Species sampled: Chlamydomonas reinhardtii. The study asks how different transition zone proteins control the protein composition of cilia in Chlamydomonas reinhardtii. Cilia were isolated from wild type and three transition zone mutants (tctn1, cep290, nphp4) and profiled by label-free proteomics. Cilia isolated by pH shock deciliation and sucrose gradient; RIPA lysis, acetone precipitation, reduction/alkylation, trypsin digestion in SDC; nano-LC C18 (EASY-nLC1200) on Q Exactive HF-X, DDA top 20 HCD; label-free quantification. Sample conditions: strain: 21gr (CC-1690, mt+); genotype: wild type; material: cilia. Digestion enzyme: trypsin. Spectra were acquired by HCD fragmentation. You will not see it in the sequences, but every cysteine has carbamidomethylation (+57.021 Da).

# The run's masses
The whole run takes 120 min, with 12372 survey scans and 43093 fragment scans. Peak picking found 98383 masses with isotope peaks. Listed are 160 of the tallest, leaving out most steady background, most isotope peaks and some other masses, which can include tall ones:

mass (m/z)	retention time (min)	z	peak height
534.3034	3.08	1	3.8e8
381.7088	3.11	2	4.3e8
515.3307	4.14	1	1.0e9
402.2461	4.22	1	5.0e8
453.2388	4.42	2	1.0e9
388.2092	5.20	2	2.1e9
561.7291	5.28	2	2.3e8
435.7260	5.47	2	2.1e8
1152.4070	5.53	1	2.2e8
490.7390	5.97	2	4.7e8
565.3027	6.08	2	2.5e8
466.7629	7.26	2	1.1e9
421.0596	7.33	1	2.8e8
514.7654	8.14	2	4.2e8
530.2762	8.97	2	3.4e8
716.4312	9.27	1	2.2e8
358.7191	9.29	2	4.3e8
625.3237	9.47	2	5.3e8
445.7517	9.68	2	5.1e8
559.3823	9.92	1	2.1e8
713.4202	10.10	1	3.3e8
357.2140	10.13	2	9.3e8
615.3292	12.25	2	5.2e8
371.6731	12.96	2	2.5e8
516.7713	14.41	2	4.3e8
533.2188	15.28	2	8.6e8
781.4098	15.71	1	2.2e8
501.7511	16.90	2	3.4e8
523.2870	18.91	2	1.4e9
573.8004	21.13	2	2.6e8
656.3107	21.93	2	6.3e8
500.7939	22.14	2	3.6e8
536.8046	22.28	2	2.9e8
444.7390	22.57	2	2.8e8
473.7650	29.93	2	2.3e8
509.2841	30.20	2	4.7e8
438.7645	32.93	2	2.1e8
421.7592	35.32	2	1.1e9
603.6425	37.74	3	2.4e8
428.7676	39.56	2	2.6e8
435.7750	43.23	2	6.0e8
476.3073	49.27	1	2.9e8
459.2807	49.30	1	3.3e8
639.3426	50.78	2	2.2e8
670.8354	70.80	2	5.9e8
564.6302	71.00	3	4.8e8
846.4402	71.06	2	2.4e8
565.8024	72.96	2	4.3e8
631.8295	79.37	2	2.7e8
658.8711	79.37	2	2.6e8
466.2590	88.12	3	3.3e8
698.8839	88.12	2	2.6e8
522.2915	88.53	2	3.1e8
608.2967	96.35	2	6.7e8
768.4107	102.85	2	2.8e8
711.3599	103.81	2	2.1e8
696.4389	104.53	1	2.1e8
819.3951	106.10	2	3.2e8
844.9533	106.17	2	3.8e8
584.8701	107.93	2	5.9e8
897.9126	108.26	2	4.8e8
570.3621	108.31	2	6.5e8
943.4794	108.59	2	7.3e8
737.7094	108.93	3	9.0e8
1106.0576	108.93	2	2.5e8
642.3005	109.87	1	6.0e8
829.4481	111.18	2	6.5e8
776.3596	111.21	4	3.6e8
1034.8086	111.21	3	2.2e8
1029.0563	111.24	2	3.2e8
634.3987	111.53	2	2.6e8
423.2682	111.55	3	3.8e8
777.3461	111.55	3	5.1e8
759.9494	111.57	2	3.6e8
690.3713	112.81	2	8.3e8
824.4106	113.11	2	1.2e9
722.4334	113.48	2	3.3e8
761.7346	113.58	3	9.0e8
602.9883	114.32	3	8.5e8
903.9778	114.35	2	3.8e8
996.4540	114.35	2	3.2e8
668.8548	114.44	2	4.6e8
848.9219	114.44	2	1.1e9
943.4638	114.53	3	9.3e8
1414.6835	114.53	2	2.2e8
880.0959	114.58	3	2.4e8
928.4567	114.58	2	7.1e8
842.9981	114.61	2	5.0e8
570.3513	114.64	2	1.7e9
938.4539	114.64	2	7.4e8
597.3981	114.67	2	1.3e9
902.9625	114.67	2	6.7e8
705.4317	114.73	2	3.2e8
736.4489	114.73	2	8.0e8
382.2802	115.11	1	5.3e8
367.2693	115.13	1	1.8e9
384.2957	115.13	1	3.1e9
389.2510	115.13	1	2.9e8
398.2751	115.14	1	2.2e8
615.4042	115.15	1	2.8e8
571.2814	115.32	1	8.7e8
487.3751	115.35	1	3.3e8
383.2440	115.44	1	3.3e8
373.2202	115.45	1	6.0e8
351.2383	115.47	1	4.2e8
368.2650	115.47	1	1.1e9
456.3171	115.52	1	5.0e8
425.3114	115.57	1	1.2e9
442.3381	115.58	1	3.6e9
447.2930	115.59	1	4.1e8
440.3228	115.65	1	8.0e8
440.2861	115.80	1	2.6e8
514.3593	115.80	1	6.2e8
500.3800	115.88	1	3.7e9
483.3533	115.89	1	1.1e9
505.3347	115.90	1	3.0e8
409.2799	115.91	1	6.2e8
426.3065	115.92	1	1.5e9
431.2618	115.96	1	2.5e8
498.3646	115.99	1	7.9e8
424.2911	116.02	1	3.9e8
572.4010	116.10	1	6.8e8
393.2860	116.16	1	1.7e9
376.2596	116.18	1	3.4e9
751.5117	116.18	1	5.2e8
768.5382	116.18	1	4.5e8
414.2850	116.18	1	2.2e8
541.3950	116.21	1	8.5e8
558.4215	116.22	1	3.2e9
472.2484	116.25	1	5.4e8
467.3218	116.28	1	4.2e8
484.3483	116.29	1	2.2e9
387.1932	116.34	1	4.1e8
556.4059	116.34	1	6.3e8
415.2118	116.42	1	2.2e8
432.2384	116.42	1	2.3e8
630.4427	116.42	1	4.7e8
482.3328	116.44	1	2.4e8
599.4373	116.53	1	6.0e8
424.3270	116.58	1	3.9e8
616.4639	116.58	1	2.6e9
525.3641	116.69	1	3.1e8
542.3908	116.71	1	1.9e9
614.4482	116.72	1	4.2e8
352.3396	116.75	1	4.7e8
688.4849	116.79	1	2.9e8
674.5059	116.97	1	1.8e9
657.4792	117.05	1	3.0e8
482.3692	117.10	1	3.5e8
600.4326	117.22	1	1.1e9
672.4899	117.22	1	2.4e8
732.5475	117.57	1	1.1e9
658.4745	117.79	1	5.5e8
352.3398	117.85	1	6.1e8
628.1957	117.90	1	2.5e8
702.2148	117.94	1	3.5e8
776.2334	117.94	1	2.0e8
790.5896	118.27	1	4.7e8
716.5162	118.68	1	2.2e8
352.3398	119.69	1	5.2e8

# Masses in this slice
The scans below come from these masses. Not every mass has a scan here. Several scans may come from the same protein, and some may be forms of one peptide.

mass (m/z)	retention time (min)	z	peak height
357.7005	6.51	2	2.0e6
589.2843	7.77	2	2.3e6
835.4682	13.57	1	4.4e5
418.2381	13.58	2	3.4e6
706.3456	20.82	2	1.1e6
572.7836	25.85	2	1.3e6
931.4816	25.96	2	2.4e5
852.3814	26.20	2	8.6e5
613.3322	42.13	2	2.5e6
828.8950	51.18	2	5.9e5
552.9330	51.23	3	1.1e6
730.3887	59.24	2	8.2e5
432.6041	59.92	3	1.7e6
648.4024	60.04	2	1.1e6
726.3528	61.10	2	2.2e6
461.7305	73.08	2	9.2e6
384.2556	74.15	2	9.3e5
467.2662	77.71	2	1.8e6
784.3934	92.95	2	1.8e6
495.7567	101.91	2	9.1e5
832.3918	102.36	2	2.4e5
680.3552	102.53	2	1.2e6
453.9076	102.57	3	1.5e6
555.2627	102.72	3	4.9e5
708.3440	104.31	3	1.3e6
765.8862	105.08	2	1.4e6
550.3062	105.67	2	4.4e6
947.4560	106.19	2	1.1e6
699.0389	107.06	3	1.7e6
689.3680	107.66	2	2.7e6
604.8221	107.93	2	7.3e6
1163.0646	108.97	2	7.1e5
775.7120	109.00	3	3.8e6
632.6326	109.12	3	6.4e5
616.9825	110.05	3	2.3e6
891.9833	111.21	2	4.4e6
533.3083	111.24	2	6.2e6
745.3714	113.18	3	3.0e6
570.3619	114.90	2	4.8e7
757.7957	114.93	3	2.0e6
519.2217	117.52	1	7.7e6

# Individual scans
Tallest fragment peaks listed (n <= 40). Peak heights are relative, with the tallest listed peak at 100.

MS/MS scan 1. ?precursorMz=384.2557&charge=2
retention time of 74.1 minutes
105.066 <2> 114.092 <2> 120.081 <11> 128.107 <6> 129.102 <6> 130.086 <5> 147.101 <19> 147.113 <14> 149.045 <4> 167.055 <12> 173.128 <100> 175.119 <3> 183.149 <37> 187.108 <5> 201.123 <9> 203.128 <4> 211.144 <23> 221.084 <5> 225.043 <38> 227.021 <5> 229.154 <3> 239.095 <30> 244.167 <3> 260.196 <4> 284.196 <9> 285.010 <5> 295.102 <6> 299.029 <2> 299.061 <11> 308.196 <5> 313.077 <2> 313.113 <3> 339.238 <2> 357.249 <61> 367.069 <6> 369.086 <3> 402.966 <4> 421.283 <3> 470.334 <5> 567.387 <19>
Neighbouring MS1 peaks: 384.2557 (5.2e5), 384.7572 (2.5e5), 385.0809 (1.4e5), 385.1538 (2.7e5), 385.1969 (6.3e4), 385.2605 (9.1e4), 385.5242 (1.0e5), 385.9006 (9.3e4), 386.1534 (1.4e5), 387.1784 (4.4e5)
Candidate sequences:
1) SIPLPIK 0.98
Peak assignments: 129.10 (y1-18); 130.09 (y1-17); 147.11 (y1); 173.13 (a2); 183.15 (internal IP-28); 201.12 (b2); 211.14 (internal IP); 260.20 (y2); 284.20 (y5^2); 308.20 (internal PLP); 339.24 (y3-18); 357.25 (y3); 421.28 (internal IPLP); 470.33 (y4); 567.39 (y5)

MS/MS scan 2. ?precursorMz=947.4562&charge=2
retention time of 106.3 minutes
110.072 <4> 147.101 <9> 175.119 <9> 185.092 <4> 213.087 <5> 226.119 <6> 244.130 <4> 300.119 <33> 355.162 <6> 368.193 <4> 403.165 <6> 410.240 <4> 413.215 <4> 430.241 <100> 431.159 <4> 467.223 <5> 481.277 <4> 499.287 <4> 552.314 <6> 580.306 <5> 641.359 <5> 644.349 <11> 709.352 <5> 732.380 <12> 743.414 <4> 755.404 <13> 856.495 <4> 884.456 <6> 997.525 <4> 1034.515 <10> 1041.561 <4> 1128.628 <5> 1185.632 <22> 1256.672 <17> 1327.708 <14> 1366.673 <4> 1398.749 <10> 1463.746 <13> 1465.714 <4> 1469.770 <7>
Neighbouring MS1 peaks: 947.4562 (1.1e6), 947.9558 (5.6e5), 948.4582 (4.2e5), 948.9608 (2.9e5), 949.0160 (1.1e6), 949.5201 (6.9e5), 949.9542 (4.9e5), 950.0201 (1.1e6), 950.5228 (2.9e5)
Candidate sequences:
1) SPDMPGPSGAIEPLDPGTR 0.99
Peak assignments: 175.12 (y1); 185.09 (b2); 213.09 (internal PD); 300.12 (b3); 403.17 (a4); 413.22 (y4-17); 430.24 (y4); 431.16 (b4); 467.22 (internal PGPSGA); 732.38 (y15^2); 755.40 (y7); 884.46 (y8); 997.53 (y9); 1463.75 (y15)

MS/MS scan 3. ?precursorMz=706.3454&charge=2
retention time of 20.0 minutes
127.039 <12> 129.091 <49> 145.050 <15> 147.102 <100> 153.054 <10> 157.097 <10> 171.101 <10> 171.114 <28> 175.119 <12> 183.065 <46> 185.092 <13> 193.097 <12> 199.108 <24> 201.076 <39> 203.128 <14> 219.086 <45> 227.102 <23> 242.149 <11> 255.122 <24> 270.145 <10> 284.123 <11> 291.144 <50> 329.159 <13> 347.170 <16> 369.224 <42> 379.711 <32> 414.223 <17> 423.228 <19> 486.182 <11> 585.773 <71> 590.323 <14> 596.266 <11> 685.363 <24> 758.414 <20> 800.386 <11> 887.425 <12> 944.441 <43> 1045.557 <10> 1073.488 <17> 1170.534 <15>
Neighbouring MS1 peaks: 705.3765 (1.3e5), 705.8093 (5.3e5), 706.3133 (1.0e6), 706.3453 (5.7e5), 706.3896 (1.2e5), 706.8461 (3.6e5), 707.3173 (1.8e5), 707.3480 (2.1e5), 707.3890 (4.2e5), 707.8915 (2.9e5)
Candidate sequences:
1) LGAPEGSDGSATPPR 0.99
Peak assignments: 171.11 (b2); 175.12 (y1); 242.15 (b3); 270.15 (internal ATP); 284.12 (internal PEG); 369.22 (y3); 486.18 (internal PEGSD); 585.77 (y12^2); 685.36 (y7); 800.39 (y8); 887.43 (y9); 944.44 (y10); 1073.49 (y11); 1170.53 (y12)

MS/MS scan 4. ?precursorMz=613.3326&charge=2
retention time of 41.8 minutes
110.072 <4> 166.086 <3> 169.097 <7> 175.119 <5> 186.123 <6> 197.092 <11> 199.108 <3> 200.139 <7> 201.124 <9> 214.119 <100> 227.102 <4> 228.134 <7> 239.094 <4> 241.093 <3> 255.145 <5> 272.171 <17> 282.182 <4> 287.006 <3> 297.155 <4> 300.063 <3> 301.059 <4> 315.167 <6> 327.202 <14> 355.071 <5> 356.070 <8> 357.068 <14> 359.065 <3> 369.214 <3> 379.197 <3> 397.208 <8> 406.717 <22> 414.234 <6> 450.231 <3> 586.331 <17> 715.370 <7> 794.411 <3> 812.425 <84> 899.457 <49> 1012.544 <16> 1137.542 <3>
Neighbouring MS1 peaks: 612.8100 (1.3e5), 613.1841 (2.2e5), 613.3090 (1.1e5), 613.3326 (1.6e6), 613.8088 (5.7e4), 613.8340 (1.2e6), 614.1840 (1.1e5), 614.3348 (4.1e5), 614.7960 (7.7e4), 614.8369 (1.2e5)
Candidate sequences:
1) VNISPEGGTVPR 0.99
Peak assignments: 175.12 (y1); 186.12 (a2); 197.09 (b2-17); 199.11 (internal PE-28); 200.14 (internal NI-28); 201.12 (internal IS); 214.12 (b2); 227.10 (internal PE); 228.13 (internal NI); 255.15 (y2-17); 272.17 (y2); 297.16 (internal NIS-18); 315.17 (internal NIS); 327.20 (b3); 397.21 (b4-17); 406.72 (y8^2); 414.23 (b4); 450.23 (y9^2); 586.33 (y6); 715.37 (y7); 794.41 (y8-18); 812.43 (y8); 899.46 (y9); 1012.54 (y10)

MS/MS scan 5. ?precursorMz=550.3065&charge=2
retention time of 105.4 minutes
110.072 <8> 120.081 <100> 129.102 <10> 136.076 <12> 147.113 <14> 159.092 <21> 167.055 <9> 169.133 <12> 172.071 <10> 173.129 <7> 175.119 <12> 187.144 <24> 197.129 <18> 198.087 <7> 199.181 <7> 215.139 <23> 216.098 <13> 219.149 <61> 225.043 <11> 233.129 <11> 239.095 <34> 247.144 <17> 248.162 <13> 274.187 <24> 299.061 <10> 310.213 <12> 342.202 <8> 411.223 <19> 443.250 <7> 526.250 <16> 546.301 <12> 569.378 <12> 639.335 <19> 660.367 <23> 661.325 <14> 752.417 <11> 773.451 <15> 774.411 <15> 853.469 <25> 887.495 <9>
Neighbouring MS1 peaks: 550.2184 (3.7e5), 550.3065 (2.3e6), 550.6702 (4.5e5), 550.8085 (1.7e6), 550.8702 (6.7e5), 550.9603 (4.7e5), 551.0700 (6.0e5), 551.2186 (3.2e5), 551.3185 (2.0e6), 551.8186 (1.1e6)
Candidate sequences:
1) VFTLIDYTK 0.99
Peak assignments: 120.08 (imm(F)); 129.10 (y1-18); 136.08 (imm(Y)); 147.11 (y1); 187.14 (internal TL-28); 197.13 (internal TL-18); 215.14 (internal TL); 219.15 (a2); 247.14 (b2); 248.16 (y2); 342.20 (internal LID); 411.22 (y3); 443.25 (internal TLID); 526.25 (y4); 639.34 (y5); 752.42 (y6); 853.47 (y7)

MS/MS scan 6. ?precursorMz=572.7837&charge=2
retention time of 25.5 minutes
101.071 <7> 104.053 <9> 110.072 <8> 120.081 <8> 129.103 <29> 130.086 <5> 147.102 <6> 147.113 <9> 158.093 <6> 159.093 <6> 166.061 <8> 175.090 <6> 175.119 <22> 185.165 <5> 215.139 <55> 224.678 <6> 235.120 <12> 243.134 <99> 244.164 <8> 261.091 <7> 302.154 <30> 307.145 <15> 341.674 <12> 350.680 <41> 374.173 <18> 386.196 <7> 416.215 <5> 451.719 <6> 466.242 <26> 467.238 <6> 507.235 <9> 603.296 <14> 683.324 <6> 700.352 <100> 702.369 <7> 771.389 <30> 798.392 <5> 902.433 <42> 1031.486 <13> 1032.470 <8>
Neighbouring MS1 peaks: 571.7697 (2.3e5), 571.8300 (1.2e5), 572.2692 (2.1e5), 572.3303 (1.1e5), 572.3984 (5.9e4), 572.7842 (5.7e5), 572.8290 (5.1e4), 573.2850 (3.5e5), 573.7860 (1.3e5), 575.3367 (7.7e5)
Candidate sequences:
1) IEMAPHGSFR 0.99
Peak assignments: 104.05 (imm(M)); 110.07 (imm(H)); 120.08 (imm(F)); 158.09 (y1-17); 175.12 (y1); 215.14 (a2); 235.12 (internal PH); 243.13 (b2); 261.09 (internal EM); 302.15 (y5^2); 341.67 (y6-18^2); 350.68 (y6^2); 374.17 (b3); 386.20 (y7^2); 451.72 (y8^2); 466.24 (y4); 507.24 (y9-18^2); 603.30 (y5); 683.32 (y6-17); 700.35 (y6); 771.39 (y7); 902.43 (y8)

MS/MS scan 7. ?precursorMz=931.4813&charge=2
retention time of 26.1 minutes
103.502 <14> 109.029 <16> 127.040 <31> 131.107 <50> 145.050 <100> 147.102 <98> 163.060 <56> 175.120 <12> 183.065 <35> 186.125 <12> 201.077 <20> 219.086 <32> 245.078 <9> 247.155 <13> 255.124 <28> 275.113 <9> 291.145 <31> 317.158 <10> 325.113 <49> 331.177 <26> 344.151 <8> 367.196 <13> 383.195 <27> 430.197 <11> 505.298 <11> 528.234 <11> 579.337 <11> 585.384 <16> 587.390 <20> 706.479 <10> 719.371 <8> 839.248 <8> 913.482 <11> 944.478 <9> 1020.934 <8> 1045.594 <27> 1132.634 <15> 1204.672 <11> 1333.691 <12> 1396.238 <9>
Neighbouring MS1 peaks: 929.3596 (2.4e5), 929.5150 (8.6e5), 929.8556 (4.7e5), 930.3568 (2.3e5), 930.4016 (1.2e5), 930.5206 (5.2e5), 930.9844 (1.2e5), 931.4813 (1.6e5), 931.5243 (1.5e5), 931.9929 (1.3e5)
Candidate sequences:
1) GKDEVEASPGVAAAPHAVR at M+1 0.80
2) other 0.20
Peak assignments: 175.12 (y1); 186.13 (b2); 430.20 (b4); 579.34 (y5); 1045.59 (y11); 1132.63 (y12)

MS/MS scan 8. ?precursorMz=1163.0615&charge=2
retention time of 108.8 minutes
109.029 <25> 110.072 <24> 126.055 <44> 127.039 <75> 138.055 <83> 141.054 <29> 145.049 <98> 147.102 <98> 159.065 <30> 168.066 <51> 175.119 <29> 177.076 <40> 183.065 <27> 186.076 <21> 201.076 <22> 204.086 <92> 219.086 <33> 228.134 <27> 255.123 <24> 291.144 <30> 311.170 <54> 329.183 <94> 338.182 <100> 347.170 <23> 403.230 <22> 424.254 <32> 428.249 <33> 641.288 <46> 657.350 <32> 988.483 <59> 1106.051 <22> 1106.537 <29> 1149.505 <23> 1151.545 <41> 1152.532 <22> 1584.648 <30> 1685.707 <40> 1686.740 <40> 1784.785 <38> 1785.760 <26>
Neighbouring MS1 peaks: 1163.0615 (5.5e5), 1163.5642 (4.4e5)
Candidate sequences:
1) LNTLVVTGTCDYPHISTDYR 0.99
Peak assignments: 110.07 (imm(H)); 175.12 (y1); 228.13 (b2); 311.17 (b3-18); 329.18 (b3); 338.18 (y2); 424.25 (b4-18); 428.25 (internal NTLV); 641.29 (y5); 988.48 (y8); 1151.55 (y9); 1685.71 (y14); 1784.79 (y15)

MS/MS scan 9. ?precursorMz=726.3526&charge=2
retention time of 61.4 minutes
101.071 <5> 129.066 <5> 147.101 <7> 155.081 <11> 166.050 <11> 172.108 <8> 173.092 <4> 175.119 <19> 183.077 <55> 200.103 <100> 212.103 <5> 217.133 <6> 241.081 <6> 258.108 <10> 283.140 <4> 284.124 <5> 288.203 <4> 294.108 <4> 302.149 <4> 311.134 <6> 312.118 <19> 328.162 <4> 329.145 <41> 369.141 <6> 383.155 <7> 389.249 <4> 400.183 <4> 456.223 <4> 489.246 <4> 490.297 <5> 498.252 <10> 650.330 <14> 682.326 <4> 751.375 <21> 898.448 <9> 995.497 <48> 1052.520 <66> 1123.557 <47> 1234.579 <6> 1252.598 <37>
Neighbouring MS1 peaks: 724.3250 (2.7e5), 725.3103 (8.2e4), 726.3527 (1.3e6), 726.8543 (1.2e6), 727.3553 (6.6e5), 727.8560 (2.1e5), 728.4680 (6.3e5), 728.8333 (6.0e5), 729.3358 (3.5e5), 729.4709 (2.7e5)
Candidate sequences:
1) AQEAGPFTCTTLR 0.99
Peak assignments: 101.07 (imm(Q)); 129.07 (internal AG); 155.08 (internal GP); 172.11 (a2); 175.12 (y1); 183.08 (b2-17); 200.10 (b2); 258.11 (internal QE); 288.20 (y2); 302.15 (internal GPF); 311.13 (b3-18); 312.12 (b3-17); 329.15 (b3); 383.16 (b4-17); 389.25 (y3); 400.18 (b4); 489.25 (y8-18^2); 490.30 (y4); 498.25 (y8^2); 650.33 (y5); 751.38 (y6); 898.45 (y7); 995.50 (y8); 1052.52 (y9); 1123.56 (y10); 1234.58 (y11-18); 1252.60 (y11)

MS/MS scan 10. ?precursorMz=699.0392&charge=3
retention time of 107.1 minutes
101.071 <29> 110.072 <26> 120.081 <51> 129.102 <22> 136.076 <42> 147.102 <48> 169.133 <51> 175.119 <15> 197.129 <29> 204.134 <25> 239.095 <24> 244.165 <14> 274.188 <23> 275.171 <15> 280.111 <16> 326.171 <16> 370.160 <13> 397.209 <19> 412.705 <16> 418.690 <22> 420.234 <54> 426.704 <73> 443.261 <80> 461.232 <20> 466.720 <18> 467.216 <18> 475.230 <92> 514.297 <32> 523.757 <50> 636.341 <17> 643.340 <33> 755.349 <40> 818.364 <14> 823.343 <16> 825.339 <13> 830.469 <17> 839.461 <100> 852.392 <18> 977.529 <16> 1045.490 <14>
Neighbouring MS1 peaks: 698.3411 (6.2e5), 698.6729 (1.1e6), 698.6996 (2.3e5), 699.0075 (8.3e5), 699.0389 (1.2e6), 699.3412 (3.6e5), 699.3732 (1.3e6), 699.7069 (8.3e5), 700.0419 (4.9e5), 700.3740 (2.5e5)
Candidate sequences:
1) LFNHAN(deam)GPPPPIPVEAPAAGK 0.75
2) LFN(deam)HANGPPPPIPVEAPAAGK 0.15
Peak assignments (best match): 110.07 (imm(H)); 120.08 (imm(F)); 129.10 (y1-18); 169.13 (internal PV-28); 197.13 (internal PV); 204.13 (y2); 275.17 (y3); 326.17 (internal PVE); 397.21 (internal PVEA); 420.23 (y9^2); 426.70 (b8^2); 443.26 (y5); 466.72 (b9-17^2); 475.23 (b9^2); 514.30 (y6); 523.76 (b10^2); 643.34 (y7); 755.35 (b7); 839.46 (y9); 852.39 (b8)

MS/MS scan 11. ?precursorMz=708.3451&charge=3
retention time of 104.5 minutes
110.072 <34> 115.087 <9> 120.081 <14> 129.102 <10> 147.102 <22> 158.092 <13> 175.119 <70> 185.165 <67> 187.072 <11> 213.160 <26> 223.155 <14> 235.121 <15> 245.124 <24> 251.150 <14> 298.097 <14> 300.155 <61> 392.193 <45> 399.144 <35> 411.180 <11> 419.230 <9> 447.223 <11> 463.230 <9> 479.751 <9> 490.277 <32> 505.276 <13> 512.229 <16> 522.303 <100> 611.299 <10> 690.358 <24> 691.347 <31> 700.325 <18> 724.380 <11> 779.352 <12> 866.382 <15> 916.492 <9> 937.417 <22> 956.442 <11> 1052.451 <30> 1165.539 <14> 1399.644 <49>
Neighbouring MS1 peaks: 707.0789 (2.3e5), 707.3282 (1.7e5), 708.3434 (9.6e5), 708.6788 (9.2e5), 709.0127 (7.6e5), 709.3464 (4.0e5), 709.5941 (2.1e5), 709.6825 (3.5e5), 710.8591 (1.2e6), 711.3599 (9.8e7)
Candidate sequences:
1) VLTCHIPHLDASCEPFAR 0.99
Peak assignments: 110.07 (imm(H)); 120.08 (imm(F)); 158.09 (y1-17); 175.12 (y1); 185.17 (a2); 187.07 (internal DA); 213.16 (b2); 223.16 (internal HI-28); 235.12 (internal PH); 251.15 (internal HI); 298.10 (internal CH); 300.16 (internal LDA); 399.14 (internal TCH); 411.18 (internal CHI); 463.23 (internal PHLD); 479.75 (b8^2); 490.28 (y4); 512.23 (internal LTCH); 611.30 (b5); 700.33 (y12^2); 724.38 (b6); 779.35 (y6); 866.38 (y7); 937.42 (y8); 1052.45 (y9); 1165.54 (y10); 1399.64 (y12)

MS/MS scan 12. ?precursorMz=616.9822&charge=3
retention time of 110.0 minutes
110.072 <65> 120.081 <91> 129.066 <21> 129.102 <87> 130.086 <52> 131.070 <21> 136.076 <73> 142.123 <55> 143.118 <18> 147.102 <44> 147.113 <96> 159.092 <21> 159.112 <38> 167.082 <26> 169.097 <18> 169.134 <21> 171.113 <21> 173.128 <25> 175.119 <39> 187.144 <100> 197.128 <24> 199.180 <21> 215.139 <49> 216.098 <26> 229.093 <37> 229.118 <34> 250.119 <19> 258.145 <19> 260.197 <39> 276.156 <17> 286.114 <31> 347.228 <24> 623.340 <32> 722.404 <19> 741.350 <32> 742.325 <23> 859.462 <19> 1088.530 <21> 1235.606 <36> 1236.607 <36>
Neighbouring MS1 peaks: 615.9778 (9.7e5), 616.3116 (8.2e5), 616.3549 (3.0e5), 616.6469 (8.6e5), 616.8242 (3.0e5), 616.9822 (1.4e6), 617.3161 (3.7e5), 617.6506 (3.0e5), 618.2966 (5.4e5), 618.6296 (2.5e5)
Candidate sequences:
1) ITNNGLFDNHVEFSLK at M+1 0.95
Peak assignments: 110.07 (imm(H)); 120.08 (imm(F)); 129.10 (y1-18); 130.09 (y1-17); 143.12 (internal GL-28); 147.11 (y1); 171.11 (internal GL); 187.14 (a2); 197.13 (b2-18); 215.14 (b2); 216.10 (internal TN); 229.09 (internal NN); 229.12 (internal VE); 260.20 (y2); 286.11 (internal NNG); 347.23 (y3); 623.34 (y5); 722.40 (y6); 859.46 (y7); 1088.53 (y9); 1235.61 (y10); 1236.61 (y10 M+1)

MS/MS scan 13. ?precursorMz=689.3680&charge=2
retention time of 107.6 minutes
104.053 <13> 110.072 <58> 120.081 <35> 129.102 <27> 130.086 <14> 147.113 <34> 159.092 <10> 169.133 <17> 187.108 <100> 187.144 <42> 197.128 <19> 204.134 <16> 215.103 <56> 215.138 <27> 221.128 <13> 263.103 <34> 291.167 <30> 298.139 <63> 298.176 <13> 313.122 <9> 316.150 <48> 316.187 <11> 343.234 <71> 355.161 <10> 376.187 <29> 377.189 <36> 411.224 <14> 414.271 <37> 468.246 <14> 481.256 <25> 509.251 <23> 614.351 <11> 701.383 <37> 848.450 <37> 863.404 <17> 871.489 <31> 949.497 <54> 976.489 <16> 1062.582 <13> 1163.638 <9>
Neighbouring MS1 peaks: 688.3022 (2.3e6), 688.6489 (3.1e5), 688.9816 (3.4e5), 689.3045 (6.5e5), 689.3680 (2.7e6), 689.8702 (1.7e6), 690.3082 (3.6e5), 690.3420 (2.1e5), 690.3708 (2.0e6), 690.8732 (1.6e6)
Candidate sequences:
1) DVTLTFSAEAPVK 0.99
Peak assignments: 120.08 (imm(F)); 129.10 (y1-18); 130.09 (y1-17); 147.11 (y1); 169.13 (internal PV-28); 187.11 (a2); 187.14 (internal TL-28); 197.13 (internal PV); 215.10 (b2); 215.14 (internal TL); 298.14 (b3-18); 298.18 (internal TLT-18); 316.15 (b3); 316.19 (internal TLT); 343.23 (y3); 411.22 (b4-18); 414.27 (y4); 614.35 (y6); 701.38 (y7); 848.45 (y8); 949.50 (y9); 1062.58 (y10); 1163.64 (y11)

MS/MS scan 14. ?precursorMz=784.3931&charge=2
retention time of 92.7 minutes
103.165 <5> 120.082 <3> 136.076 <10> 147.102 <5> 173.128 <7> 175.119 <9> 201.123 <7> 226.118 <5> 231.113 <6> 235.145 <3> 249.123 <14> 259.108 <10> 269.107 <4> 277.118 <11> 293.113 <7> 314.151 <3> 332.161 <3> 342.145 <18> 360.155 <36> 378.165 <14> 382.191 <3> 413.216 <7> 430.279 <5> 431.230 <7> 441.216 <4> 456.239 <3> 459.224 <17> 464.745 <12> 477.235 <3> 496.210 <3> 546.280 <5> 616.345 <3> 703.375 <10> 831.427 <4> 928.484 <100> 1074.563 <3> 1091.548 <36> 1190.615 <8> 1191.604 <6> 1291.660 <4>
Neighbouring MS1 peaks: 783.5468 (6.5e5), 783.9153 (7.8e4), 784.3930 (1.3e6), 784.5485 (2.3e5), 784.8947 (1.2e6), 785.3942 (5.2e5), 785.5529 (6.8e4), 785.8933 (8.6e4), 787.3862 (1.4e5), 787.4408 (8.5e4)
Candidate sequences:
1) EFTVYPQSGELAAR 0.99
Peak assignments: 120.08 (imm(F)); 136.08 (imm(Y)); 173.13 (internal TV-28); 175.12 (y1); 201.12 (internal TV); 226.12 (internal PQ); 249.12 (a2); 259.11 (b2-18); 277.12 (b2); 360.16 (b3-18); 378.17 (b3); 430.28 (y4); 456.24 (y9-17^2); 459.22 (b4-18); 464.75 (y9^2); 477.24 (b4); 546.28 (y10^2); 616.35 (y6); 703.38 (y7); 831.43 (y8); 928.48 (y9); 1091.55 (y10); 1190.62 (y11); 1291.66 (y12)

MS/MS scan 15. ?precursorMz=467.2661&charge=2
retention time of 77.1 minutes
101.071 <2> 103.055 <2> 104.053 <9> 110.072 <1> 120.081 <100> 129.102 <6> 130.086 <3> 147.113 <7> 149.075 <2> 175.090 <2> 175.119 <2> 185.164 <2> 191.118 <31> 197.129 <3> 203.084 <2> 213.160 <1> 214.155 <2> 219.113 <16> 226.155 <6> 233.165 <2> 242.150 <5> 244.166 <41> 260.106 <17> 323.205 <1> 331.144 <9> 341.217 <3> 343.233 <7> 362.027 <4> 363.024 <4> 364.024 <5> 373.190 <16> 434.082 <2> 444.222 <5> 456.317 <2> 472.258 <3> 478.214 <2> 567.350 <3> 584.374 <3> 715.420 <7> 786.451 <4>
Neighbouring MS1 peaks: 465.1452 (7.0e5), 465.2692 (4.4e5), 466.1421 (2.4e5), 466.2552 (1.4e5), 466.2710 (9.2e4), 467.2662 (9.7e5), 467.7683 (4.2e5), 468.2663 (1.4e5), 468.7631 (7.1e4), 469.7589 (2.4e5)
Candidate sequences:
1) FAMQIVPK 0.99
Peak assignments: 101.07 (imm(Q)); 104.05 (imm(M)); 120.08 (imm(F)); 129.10 (y1-18); 130.09 (y1-17); 147.11 (y1); 175.09 (internal AM-28); 185.16 (internal IV-28); 191.12 (a2); 197.13 (internal VP); 203.08 (internal AM); 213.16 (internal IV); 214.16 (internal QI-28); 219.11 (b2); 226.16 (y2-18); 242.15 (internal QI); 244.17 (y2); 260.11 (internal MQ); 331.14 (internal AMQ); 341.22 (internal QIV); 343.23 (y3); 373.19 (internal MQI); 456.32 (y4); 472.26 (internal MQIV); 478.21 (b4); 567.35 (y5-17); 584.37 (y5); 715.42 (y6); 786.45 (y7)

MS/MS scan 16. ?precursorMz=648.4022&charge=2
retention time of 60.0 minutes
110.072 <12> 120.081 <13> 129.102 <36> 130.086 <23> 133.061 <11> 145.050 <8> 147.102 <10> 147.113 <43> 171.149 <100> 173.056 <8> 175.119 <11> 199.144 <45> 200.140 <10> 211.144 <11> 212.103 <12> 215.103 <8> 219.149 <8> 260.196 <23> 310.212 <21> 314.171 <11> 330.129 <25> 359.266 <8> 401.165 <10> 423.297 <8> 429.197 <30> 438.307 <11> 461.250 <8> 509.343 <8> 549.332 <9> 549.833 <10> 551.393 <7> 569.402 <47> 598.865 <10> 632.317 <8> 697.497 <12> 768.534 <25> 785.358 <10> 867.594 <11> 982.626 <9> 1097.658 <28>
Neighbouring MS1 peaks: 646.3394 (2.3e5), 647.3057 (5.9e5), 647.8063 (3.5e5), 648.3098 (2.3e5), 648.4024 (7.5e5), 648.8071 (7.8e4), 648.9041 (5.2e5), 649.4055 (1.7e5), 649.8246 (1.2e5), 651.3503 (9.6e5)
Candidate sequences:
1) VVDDVAKPIVIK 0.99
Peak assignments: 129.10 (y1-18); 130.09 (y1-17); 147.11 (y1); 171.15 (a2); 199.14 (b2); 200.14 (internal AK); 211.14 (internal PI); 215.10 (internal VD); 260.20 (y2); 310.21 (internal PIV); 314.17 (b3); 330.13 (internal VDD); 359.27 (y3); 401.17 (internal DDVA); 423.30 (internal PIVI); 429.20 (b4); 438.31 (internal KPIV); 549.33 (y10^2); 549.83 (y10^2 M+1); 569.40 (y5); 598.87 (y11^2); 697.50 (y6); 768.53 (y7); 867.59 (y8); 982.63 (y9); 1097.66 (y10)

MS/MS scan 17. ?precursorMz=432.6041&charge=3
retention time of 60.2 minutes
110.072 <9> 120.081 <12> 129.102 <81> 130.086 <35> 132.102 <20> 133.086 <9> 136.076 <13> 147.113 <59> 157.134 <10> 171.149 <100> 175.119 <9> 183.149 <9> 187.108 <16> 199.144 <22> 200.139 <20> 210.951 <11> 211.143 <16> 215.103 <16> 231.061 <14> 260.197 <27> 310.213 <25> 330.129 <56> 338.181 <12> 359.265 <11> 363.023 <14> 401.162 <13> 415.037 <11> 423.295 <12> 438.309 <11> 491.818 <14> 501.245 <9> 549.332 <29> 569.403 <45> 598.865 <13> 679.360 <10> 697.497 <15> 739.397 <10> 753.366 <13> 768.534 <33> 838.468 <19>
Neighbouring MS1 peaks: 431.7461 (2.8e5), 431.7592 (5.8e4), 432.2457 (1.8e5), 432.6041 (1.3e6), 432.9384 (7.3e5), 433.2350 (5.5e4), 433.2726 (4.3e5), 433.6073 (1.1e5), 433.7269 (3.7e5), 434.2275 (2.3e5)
Same neutral mass as scan 16, in a different charge state and at about the same time. Shared peaks include that scan's y1, y2, y3, y5, y6, y7, y10^2 and y11^2.
Candidate sequences:
1) VVDDVAKPIVIK 0.99
Peak assignments: 129.10 (y1-18); 130.09 (y1-17); 147.11 (y1); 171.15 (a2); 183.15 (internal PI-28); 187.11 (internal VD-28); 199.14 (b2); 200.14 (internal AK); 211.14 (internal PI); 215.10 (internal VD); 231.06 (internal DD); 260.20 (y2); 310.21 (internal PIV); 330.13 (internal VDD); 359.27 (y3); 423.30 (internal PIVI); 438.31 (internal KPIV); 491.82 (y9^2); 549.33 (y10^2); 569.40 (y5); 598.87 (y11^2); 697.50 (y6); 768.53 (y7)

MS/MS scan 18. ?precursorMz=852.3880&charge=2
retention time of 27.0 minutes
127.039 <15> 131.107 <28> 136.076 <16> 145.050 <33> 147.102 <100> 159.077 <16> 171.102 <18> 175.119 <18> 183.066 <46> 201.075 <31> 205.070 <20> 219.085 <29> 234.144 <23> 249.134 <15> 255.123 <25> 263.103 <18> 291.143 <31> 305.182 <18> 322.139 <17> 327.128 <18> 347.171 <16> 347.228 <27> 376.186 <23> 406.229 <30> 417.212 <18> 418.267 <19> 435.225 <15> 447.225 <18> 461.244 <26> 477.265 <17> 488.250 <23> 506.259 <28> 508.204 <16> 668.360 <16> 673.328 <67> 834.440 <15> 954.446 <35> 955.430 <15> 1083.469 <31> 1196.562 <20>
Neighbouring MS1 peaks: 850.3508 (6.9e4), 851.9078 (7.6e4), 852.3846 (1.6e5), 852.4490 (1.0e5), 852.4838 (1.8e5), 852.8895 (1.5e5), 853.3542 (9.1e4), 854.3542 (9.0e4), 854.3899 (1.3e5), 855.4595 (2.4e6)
Candidate sequences:
1) DATGYLEGSHPDNTAR 0.90
Peak assignments: 136.08 (imm(Y)); 159.08 (a2); 175.12 (y1); 322.14 (internal TGY); 327.13 (b4-18); 435.23 (internal TGYL); 461.24 (y4); 508.20 (b5); 673.33 (y6); 954.45 (y9); 1083.47 (y10); 1196.56 (y11)

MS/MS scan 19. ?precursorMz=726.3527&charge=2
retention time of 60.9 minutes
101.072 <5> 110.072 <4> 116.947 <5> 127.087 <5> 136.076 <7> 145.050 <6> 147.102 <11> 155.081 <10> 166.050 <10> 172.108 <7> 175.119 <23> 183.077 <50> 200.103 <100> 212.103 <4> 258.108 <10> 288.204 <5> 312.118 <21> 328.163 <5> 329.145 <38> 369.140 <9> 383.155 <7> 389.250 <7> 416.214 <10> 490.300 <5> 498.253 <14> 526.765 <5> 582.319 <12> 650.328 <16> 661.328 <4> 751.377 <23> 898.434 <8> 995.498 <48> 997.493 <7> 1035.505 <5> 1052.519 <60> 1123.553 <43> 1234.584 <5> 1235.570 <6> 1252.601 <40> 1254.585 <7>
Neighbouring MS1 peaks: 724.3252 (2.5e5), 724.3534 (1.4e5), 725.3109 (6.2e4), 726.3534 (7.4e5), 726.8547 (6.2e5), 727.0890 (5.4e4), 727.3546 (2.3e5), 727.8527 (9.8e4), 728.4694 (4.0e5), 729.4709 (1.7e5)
The same precursor as scan 9. The peaks in common include scan 9's y4, y5, y6, y8, y8^2, y9, y10 and y11.
Candidate sequences:
1) AQEAGPFTCTTLR 0.99
Peak assignments: 101.07 (imm(Q)); 127.09 (internal GP-28); 155.08 (internal GP); 172.11 (a2); 175.12 (y1); 183.08 (b2-17); 200.10 (b2); 258.11 (internal QE); 288.20 (y2); 312.12 (b3-17); 329.15 (b3); 383.16 (b4-17); 389.25 (y3); 490.30 (y4); 498.25 (y8^2); 526.77 (y9^2); 650.33 (y5); 751.38 (y6); 995.50 (y8); 1052.52 (y9); 1123.55 (y10); 1234.58 (y11-18); 1235.57 (y11-17); 1252.60 (y11)

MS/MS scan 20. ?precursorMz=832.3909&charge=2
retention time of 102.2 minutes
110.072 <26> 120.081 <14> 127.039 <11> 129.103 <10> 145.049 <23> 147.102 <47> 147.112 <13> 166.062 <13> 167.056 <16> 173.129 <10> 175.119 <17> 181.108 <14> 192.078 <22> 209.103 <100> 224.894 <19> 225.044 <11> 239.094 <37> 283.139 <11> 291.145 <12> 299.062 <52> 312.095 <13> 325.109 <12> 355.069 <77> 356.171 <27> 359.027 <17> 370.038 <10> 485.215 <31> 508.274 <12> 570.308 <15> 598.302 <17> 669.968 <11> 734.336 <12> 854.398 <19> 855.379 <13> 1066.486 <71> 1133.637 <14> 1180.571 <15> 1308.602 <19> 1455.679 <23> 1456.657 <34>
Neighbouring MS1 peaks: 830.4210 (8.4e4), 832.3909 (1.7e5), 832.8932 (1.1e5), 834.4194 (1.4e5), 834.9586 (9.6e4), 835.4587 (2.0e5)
Candidate sequences:
1) AHFELPDSDYLSGGR 0.90
Peak assignments: 110.07 (imm(H)); 120.08 (imm(F)); 175.12 (y1); 181.11 (a2); 209.10 (b2); 356.17 (b3); 485.22 (b4); 598.30 (b5); 854.40 (y8); 1066.49 (y10); 1308.60 (y12); 1455.68 (y13)

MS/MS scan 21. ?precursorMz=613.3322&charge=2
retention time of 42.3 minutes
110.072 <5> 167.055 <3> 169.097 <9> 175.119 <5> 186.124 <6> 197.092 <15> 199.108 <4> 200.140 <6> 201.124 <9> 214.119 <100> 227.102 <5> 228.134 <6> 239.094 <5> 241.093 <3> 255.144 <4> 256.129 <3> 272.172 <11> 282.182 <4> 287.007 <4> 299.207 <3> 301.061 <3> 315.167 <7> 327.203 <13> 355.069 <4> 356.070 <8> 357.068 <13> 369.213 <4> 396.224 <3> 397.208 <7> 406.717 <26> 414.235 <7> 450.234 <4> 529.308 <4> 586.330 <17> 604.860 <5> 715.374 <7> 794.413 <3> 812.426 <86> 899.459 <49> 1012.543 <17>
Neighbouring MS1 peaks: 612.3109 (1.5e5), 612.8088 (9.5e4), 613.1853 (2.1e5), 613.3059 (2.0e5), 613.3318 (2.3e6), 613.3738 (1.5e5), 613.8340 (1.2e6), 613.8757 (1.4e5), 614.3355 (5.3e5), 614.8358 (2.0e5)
The same precursor as scan 4. Shared peaks include that scan's y2, y6, y7, y8, y8^2, y9, y9^2 and y10.
Candidate sequences:
1) VNISPEGGTVPR 0.99
Peak assignments: 175.12 (y1); 186.12 (a2); 197.09 (b2-17); 199.11 (internal PE-28); 200.14 (internal NI-28); 201.12 (internal IS); 214.12 (b2); 227.10 (internal PE); 228.13 (internal NI); 255.14 (y2-17); 272.17 (y2); 299.21 (a3); 315.17 (internal NIS); 327.20 (b3); 396.22 (b4-18); 397.21 (b4-17); 406.72 (y8^2); 414.24 (b4); 450.23 (y9^2); 529.31 (y5); 586.33 (y6); 715.37 (y7); 794.41 (y8-18); 812.43 (y8); 899.46 (y9); 1012.54 (y10)

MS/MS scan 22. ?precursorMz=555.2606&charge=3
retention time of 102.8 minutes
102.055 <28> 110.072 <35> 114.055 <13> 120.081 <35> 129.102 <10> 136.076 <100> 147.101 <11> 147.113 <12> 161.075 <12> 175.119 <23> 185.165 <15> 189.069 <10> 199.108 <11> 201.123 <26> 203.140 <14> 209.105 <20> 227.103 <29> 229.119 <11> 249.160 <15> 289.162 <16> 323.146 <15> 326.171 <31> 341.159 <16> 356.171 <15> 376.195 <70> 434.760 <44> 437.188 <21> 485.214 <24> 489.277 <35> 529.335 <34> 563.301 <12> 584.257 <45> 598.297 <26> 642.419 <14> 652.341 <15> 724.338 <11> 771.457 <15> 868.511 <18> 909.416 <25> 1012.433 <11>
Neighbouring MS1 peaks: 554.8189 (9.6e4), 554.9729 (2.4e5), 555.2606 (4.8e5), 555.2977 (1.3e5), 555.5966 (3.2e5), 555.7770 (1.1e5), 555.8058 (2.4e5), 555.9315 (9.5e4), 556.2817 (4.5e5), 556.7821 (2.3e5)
Same neutral mass as scan 20, in a different charge state. Recurring here: scan 20's b2, b3, b4, b5 and y1.
Candidate sequences:
1) AHFELPDSDYLSGGR 0.99
Peak assignments: 102.06 (imm(E)); 110.07 (imm(H)); 120.08 (imm(F)); 136.08 (imm(Y)); 175.12 (y1); 201.12 (internal LS); 209.11 (b2); 289.16 (y3); 326.17 (internal LPD); 356.17 (b3); 376.20 (y4); 485.21 (b4); 489.28 (y5); 598.30 (b5); 652.34 (y6); 1012.43 (b9)

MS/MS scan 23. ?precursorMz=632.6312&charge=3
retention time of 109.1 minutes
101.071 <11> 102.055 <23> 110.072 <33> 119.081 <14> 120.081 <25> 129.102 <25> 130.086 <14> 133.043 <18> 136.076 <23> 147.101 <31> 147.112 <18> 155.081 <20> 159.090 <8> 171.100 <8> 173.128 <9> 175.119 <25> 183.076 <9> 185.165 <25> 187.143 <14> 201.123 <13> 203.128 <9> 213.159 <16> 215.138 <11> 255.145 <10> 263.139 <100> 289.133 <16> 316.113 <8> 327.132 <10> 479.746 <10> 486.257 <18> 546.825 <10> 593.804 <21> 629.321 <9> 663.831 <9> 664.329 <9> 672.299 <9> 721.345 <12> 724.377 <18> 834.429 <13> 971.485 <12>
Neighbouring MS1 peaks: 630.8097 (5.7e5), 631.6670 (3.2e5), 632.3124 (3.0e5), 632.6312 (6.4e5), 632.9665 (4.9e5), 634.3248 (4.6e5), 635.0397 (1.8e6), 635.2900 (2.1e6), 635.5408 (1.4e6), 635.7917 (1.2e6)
Relative to scan 11, this peptide measures about 227.14 Da lighter. Shared peaks include that scan's b2, b6 and b8^2. Moved by the same mass: scan 11's y4 to 263.14 (y2 here).
Candidate sequences:
1) VLTCHIPHLDASCEPF 0.90
Peak assignments: 102.06 (imm(E)); 110.07 (imm(H)); 120.08 (imm(F)); 133.04 (imm(C(cam))); 185.17 (a2); 213.16 (b2); 263.14 (y2); 479.75 (b8^2); 593.80 (b10^2); 629.32 (b11^2); 663.83 (b12-18^2); 664.33 (b12-18^2 M+1); 724.38 (b6)

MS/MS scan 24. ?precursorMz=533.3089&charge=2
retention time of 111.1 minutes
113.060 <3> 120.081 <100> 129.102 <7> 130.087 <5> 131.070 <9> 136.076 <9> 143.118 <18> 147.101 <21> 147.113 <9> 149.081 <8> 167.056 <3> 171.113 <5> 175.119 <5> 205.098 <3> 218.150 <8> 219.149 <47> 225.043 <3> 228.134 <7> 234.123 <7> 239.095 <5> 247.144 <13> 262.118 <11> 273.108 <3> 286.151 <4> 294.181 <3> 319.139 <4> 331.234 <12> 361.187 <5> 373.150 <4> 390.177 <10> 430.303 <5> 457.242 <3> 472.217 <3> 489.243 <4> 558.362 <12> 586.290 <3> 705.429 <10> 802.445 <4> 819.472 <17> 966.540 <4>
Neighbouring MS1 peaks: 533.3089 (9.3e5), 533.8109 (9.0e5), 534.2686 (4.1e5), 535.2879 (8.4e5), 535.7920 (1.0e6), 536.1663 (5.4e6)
Candidate sequences:
1) VFNFGAVLAK 0.99
Peak assignments: 120.08 (imm(F)); 129.10 (y1-18); 130.09 (y1-17); 143.12 (internal AV-28); 147.11 (y1); 171.11 (internal AV); 205.10 (internal FG); 218.15 (y2); 219.15 (a2); 228.13 (internal GAV); 234.12 (internal FN-28); 247.14 (b2); 262.12 (internal FN); 319.14 (internal NFG); 331.23 (y3); 361.19 (b3); 390.18 (internal NFGA); 430.30 (y4); 558.36 (y6); 705.43 (y7); 802.45 (y8-17); 819.47 (y8); 966.54 (y9)

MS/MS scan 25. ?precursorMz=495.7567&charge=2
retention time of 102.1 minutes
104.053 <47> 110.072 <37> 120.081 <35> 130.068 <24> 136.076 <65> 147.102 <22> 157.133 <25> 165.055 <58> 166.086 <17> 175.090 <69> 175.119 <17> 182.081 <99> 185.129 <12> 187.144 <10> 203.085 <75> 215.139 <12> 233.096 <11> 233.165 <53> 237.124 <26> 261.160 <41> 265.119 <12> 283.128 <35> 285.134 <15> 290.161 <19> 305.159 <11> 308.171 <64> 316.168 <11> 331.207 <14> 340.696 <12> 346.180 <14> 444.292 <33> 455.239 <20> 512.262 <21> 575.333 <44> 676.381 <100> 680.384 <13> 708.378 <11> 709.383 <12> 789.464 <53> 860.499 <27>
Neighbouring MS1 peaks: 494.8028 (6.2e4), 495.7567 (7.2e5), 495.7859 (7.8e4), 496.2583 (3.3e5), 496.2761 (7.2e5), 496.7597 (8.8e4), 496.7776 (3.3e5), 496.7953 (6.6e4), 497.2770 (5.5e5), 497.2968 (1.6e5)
Candidate sequences:
1) GIHFGPVTY 0.99
Peak assignments: 110.07 (imm(H)); 120.08 (imm(F)); 136.08 (imm(Y)); 182.08 (y1); 265.12 (y2-18); 283.13 (y2); 290.16 (b3-18); 305.16 (b6^2); 308.17 (b3); 455.24 (b4); 512.26 (b5); 680.38 (a7); 708.38 (b7)

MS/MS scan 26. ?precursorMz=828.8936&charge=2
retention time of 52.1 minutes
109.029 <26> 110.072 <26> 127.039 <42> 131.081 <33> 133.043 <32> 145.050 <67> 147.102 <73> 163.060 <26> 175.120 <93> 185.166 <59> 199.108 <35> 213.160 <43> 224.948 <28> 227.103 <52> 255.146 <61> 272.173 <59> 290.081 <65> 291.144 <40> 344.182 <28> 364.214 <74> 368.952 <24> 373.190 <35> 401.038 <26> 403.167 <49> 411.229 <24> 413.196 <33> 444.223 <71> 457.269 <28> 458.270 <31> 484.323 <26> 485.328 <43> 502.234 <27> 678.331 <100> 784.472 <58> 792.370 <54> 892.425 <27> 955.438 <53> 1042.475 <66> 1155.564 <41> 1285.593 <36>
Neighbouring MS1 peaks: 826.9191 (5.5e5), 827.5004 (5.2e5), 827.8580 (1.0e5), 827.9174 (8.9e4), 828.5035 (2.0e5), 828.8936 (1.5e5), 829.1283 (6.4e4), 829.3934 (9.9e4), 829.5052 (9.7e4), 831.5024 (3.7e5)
Candidate sequences:
1) LVCELSYNPHGPDR 0.99
Peak assignments: 110.07 (imm(H)); 133.04 (imm(C(cam))); 175.12 (y1); 185.17 (a2); 213.16 (b2); 373.19 (b3); 403.17 (internal CEL); 444.22 (y4); 502.23 (b4); 678.33 (y6); 792.37 (y7); 955.44 (y8); 1042.48 (y9); 1155.56 (y10)

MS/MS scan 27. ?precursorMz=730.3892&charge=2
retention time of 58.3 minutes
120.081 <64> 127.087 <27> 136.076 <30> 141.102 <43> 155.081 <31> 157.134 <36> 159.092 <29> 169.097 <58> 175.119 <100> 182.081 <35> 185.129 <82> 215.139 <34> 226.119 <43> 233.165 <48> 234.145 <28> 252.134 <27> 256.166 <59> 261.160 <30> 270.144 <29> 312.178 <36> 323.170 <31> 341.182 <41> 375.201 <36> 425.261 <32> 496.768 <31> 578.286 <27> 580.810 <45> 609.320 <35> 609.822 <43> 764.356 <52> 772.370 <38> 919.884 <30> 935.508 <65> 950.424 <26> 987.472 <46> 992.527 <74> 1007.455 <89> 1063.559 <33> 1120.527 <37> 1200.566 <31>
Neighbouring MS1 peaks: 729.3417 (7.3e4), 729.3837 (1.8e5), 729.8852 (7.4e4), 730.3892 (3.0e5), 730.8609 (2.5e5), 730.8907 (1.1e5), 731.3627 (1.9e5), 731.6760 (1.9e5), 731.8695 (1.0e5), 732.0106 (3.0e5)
Candidate sequences:
1) ELGPAGPENAVLHR 0.99
Peak assignments: 175.12 (y1); 215.14 (a2); 226.12 (internal GPA); 312.18 (y2); 323.17 (internal PAGP); 425.26 (y3); 496.77 (y9^2); 580.81 (y11^2); 609.32 (y12^2); 609.82 (y12^2 M+1); 935.51 (y8); 992.53 (y9); 1063.56 (y10)

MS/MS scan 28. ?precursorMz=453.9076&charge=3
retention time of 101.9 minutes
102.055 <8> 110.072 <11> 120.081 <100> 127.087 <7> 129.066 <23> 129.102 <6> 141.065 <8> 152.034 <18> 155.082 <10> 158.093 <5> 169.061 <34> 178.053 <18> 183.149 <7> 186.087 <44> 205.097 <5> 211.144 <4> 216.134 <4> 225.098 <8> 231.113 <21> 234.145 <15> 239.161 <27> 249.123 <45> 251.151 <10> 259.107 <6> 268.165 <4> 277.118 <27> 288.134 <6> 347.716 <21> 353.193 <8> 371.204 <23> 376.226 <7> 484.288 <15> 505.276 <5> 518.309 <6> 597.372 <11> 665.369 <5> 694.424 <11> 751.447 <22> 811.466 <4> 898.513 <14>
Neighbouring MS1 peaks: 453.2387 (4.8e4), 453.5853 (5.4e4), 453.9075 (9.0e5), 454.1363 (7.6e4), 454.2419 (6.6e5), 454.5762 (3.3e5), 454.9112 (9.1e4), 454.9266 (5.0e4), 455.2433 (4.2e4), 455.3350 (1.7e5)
Candidate sequences:
1) GQFEFGPLLHSK 0.99
Peak assignments: 102.06 (imm(E)); 110.07 (imm(H)); 120.08 (imm(F)); 127.09 (internal GP-28); 129.10 (y1-18); 155.08 (internal GP); 158.09 (a2); 169.06 (b2-17); 183.15 (internal PL-28); 186.09 (b2); 205.10 (internal FG); 211.14 (internal PL); 216.13 (y2-18); 225.10 (internal HS); 234.15 (y2); 249.12 (internal FE-28); 251.15 (internal LH); 259.11 (internal FE-18); 268.17 (internal GPL); 277.12 (internal FE); 347.72 (y6^2); 353.19 (y3-18); 371.20 (y3); 376.23 (y7^2); 484.29 (y4); 505.28 (y9-18^2); 597.37 (y5); 694.42 (y6); 751.45 (y7); 898.51 (y8)

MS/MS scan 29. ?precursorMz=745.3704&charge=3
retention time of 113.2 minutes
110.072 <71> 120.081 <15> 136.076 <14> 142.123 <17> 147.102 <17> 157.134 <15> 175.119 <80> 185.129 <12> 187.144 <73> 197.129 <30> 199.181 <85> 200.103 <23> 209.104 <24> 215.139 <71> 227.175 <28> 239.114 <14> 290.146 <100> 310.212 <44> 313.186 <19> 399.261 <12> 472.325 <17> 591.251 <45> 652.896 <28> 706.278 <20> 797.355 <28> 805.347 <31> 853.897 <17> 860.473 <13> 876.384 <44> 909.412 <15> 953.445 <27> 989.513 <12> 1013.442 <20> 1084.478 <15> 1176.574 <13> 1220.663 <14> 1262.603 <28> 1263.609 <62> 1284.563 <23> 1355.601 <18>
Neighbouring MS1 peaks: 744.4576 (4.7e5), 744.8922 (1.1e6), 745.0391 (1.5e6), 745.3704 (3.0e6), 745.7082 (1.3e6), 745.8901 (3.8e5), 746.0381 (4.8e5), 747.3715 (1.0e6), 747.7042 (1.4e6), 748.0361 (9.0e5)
Candidate sequences:
1) LTIAQITHAAEAHAVDWDDR at M+1 0.99
Peak assignments: 110.07 (imm(H)); 157.13 (internal IA-28); 175.12 (y1); 185.13 (internal IA); 187.14 (a2); 197.13 (b2-18); 200.10 (internal AQ); 209.10 (internal HA); 215.14 (b2); 239.11 (internal TH); 290.15 (y2); 310.21 (b3-18); 313.19 (internal IAQ); 399.26 (b4); 591.25 (y4); 706.28 (y5); 797.36 (y14^2); 805.35 (y6); 853.90 (y15^2); 876.38 (y7); 909.41 (y16-17^2); 953.45 (y17^2); 1013.44 (y8); 1084.48 (y9); 1220.66 (b12); 1284.56 (y11); 1355.60 (y12)

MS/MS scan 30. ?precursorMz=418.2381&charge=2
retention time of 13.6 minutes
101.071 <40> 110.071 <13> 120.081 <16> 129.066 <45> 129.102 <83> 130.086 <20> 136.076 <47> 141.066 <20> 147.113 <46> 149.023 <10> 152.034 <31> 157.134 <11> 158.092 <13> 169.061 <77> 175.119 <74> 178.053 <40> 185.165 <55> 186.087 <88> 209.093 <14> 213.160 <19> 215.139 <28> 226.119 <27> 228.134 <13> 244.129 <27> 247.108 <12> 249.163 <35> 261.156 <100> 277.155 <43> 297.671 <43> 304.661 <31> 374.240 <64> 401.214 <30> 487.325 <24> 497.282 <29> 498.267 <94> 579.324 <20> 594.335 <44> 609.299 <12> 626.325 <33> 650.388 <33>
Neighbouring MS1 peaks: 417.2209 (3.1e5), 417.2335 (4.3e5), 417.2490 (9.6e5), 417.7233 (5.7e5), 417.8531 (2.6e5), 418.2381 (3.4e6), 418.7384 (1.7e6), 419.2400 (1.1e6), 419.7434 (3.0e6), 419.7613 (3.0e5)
Candidate sequences:
1) GQYIINK 0.99
Peak assignments: 101.07 (imm(Q)); 129.10 (y1-18); 130.09 (y1-17); 136.08 (imm(Y)); 147.11 (y1); 158.09 (a2); 169.06 (b2-17); 186.09 (b2); 244.13 (y2-17); 261.16 (y2); 374.24 (y3); 487.33 (y4); 650.39 (y5)

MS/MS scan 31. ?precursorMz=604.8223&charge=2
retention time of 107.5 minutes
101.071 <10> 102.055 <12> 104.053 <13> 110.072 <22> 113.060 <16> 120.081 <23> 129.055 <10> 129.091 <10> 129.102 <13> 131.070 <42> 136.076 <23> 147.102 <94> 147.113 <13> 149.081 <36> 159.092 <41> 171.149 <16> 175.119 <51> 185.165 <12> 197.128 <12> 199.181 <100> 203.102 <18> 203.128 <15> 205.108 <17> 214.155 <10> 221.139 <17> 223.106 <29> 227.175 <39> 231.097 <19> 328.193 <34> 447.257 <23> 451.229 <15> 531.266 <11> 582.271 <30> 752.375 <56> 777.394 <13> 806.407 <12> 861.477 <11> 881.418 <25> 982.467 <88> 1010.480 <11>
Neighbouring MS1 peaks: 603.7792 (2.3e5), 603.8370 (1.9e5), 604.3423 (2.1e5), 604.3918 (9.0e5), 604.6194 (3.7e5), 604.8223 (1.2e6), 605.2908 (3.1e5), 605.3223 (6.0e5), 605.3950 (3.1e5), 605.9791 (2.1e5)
Candidate sequences:
1) LLTEGIMFER 0.99
Peak assignments: 102.06 (imm(E)); 104.05 (imm(M)); 120.08 (imm(F)); 175.12 (y1); 199.18 (a2); 203.10 (internal TE-28); 227.18 (b2); 231.10 (internal TE); 451.23 (y3); 582.27 (y4); 752.38 (y6); 881.42 (y7); 982.47 (y8)

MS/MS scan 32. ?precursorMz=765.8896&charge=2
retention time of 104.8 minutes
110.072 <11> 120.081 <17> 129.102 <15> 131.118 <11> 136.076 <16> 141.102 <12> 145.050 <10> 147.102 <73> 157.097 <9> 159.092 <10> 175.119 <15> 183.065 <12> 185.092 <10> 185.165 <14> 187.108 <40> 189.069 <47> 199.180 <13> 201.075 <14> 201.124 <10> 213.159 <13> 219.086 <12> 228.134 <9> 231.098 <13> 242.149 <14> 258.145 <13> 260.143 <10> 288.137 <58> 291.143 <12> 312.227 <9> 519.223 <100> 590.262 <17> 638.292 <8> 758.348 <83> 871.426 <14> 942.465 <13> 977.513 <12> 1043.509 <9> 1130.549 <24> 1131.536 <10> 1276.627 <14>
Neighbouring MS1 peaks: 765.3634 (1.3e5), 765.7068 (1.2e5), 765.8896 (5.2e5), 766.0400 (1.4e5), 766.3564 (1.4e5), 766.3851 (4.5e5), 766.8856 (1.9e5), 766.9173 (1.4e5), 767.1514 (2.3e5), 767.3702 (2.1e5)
Candidate sequences:
1) MGVLSTALPAAPCDK 0.99
Peak assignments: 129.10 (y1-18); 157.10 (internal GV); 185.17 (internal VL-28); 189.07 (b2); 201.12 (internal LS); 213.16 (internal VL); 260.14 (a3); 288.14 (b3); 519.22 (y4); 590.26 (y5); 758.35 (y7); 871.43 (y8); 942.47 (y9); 1043.51 (y10); 1130.55 (y11)

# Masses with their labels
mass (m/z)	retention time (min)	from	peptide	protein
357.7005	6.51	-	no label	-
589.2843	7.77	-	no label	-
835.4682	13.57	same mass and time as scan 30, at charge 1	GQYIINK	Uncharacterized protein (A0A2K3E6E5)
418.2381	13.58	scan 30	GQYIINK	Uncharacterized protein (A0A2K3E6E5)
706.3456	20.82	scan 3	LGAPEGSDGSATPPR	Uncharacterized protein (A0A2K3E6E5)
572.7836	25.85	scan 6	IEMAPHGSFR	Uncharacterized protein (A0A2K3E6E5)
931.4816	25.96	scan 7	GKDEVEASPGVAAAPHAVR at M+1 (uncertain)	Uncharacterized protein (A0A2K3E6E5), if the peptide is right
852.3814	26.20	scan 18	DATGYLEGSHPDNTAR	Uncharacterized protein (A0A2K3E6E5)
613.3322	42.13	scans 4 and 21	VNISPEGGTVPR	Uncharacterized protein (A0A2K3E6E5)
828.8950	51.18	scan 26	LVCELSYNPHGPDR	Uncharacterized protein (A0A2K3E6E5)
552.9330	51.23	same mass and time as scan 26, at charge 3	LVCELSYNPHGPDR	Uncharacterized protein (A0A2K3E6E5)
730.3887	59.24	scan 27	ELGPAGPENAVLHR	Uncharacterized protein (A0A2K3E6E5)
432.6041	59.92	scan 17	VVDDVAKPIVIK	Uncharacterized protein (A0A2K3E6E5)
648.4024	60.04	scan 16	VVDDVAKPIVIK	Uncharacterized protein (A0A2K3E6E5)
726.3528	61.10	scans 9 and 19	AQEAGPFTCTTLR	Uncharacterized protein (A0A2K3E6E5)
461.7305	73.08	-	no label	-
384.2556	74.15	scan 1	SIPLPIK	Uncharacterized protein (A0A2K3E6E5)
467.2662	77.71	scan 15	FAMQIVPK	Uncharacterized protein (A0A2K3E6E5)
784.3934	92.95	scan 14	EFTVYPQSGELAAR	Uncharacterized protein (A0A2K3E6E5)
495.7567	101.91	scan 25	GIHFGPVTY	Uncharacterized protein (A0A2K3E6E5)
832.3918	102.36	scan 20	AHFELPDSDYLSGGR	Uncharacterized protein (A0A2K3E6E5)
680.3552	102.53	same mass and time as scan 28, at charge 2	GQFEFGPLLHSK	Uncharacterized protein (A0A2K3E6E5)
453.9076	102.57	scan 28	GQFEFGPLLHSK	Uncharacterized protein (A0A2K3E6E5)
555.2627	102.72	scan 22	AHFELPDSDYLSGGR	Uncharacterized protein (A0A2K3E6E5)
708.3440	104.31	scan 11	VLTCHIPHLDASCEPFAR	Uncharacterized protein (A0A2K3E6E5)
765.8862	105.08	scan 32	MGVLSTALPAAPCDK	Uncharacterized protein (A0A2K3E6E5)
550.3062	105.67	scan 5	VFTLIDYTK	Uncharacterized protein (A0A2K3E6E5)
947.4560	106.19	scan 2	SPDMPGPSGAIEPLDPGTR	Uncharacterized protein (A0A2K3E6E5)
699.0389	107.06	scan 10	LFNHAN(deam)GPPPPIPVEAPAAGK (site uncertain)	Uncharacterized protein (A0A2K3E6E5)
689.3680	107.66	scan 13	DVTLTFSAEAPVK	Uncharacterized protein (A0A2K3E6E5)
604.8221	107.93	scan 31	LLTEGIMFER	Uncharacterized protein (A0A2K3E6E5)
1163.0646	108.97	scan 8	LNTLVVTGTCDYPHISTDYR	Uncharacterized protein (A0A2K3E6E5)
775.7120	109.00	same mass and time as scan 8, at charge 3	LNTLVVTGTCDYPHISTDYR	Uncharacterized protein (A0A2K3E6E5)
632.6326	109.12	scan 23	VLTCHIPHLDASCEPF	Uncharacterized protein (A0A2K3E6E5)
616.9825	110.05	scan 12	ITNNGLFDNHVEFSLK at M+1	Uncharacterized protein (A0A2K3E6E5)
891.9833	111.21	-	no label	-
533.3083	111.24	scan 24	VFNFGAVLAK	Uncharacterized protein (A0A2K3E6E5)
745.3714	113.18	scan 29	LTIAQITHAAEAHAVDWDDR at M+1	Uncharacterized protein (A0A2K3E6E5)
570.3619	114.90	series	probably an ethoxylated polymer, in a series with steps of C2H4O	-
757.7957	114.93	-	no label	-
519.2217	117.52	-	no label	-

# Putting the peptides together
- Scans 1, 2, 3, 4, 5, 6, 8, 9, 10, 11, 12, 13, 14, 15, 16, 17, 18, 19, 20, 21, 22, 23, 24, 25, 26, 27, 28, 29, 30, 31 and 32: 27 peptides of Uncharacterized protein (CHLRE_01g025400v5, A0A2K3E6E5). These scans cover residues 2377-2390, 2412-2426, 2433-2440, 2455-2463, 2550-2569, 2587-2621, 2624-2639, 2782-2791, 2825-2838, 2875-2881, 2908-2919, 3017-3025, 3048-3068, 3193-3217, 3387-3396, 3535-3547, 3555-3574, 3707-3724, 3735-3749, 3751-3769, 3806-3818, 4042-4053 and 4057-4070 of its 4929 residues. Scan 7 may belong here too.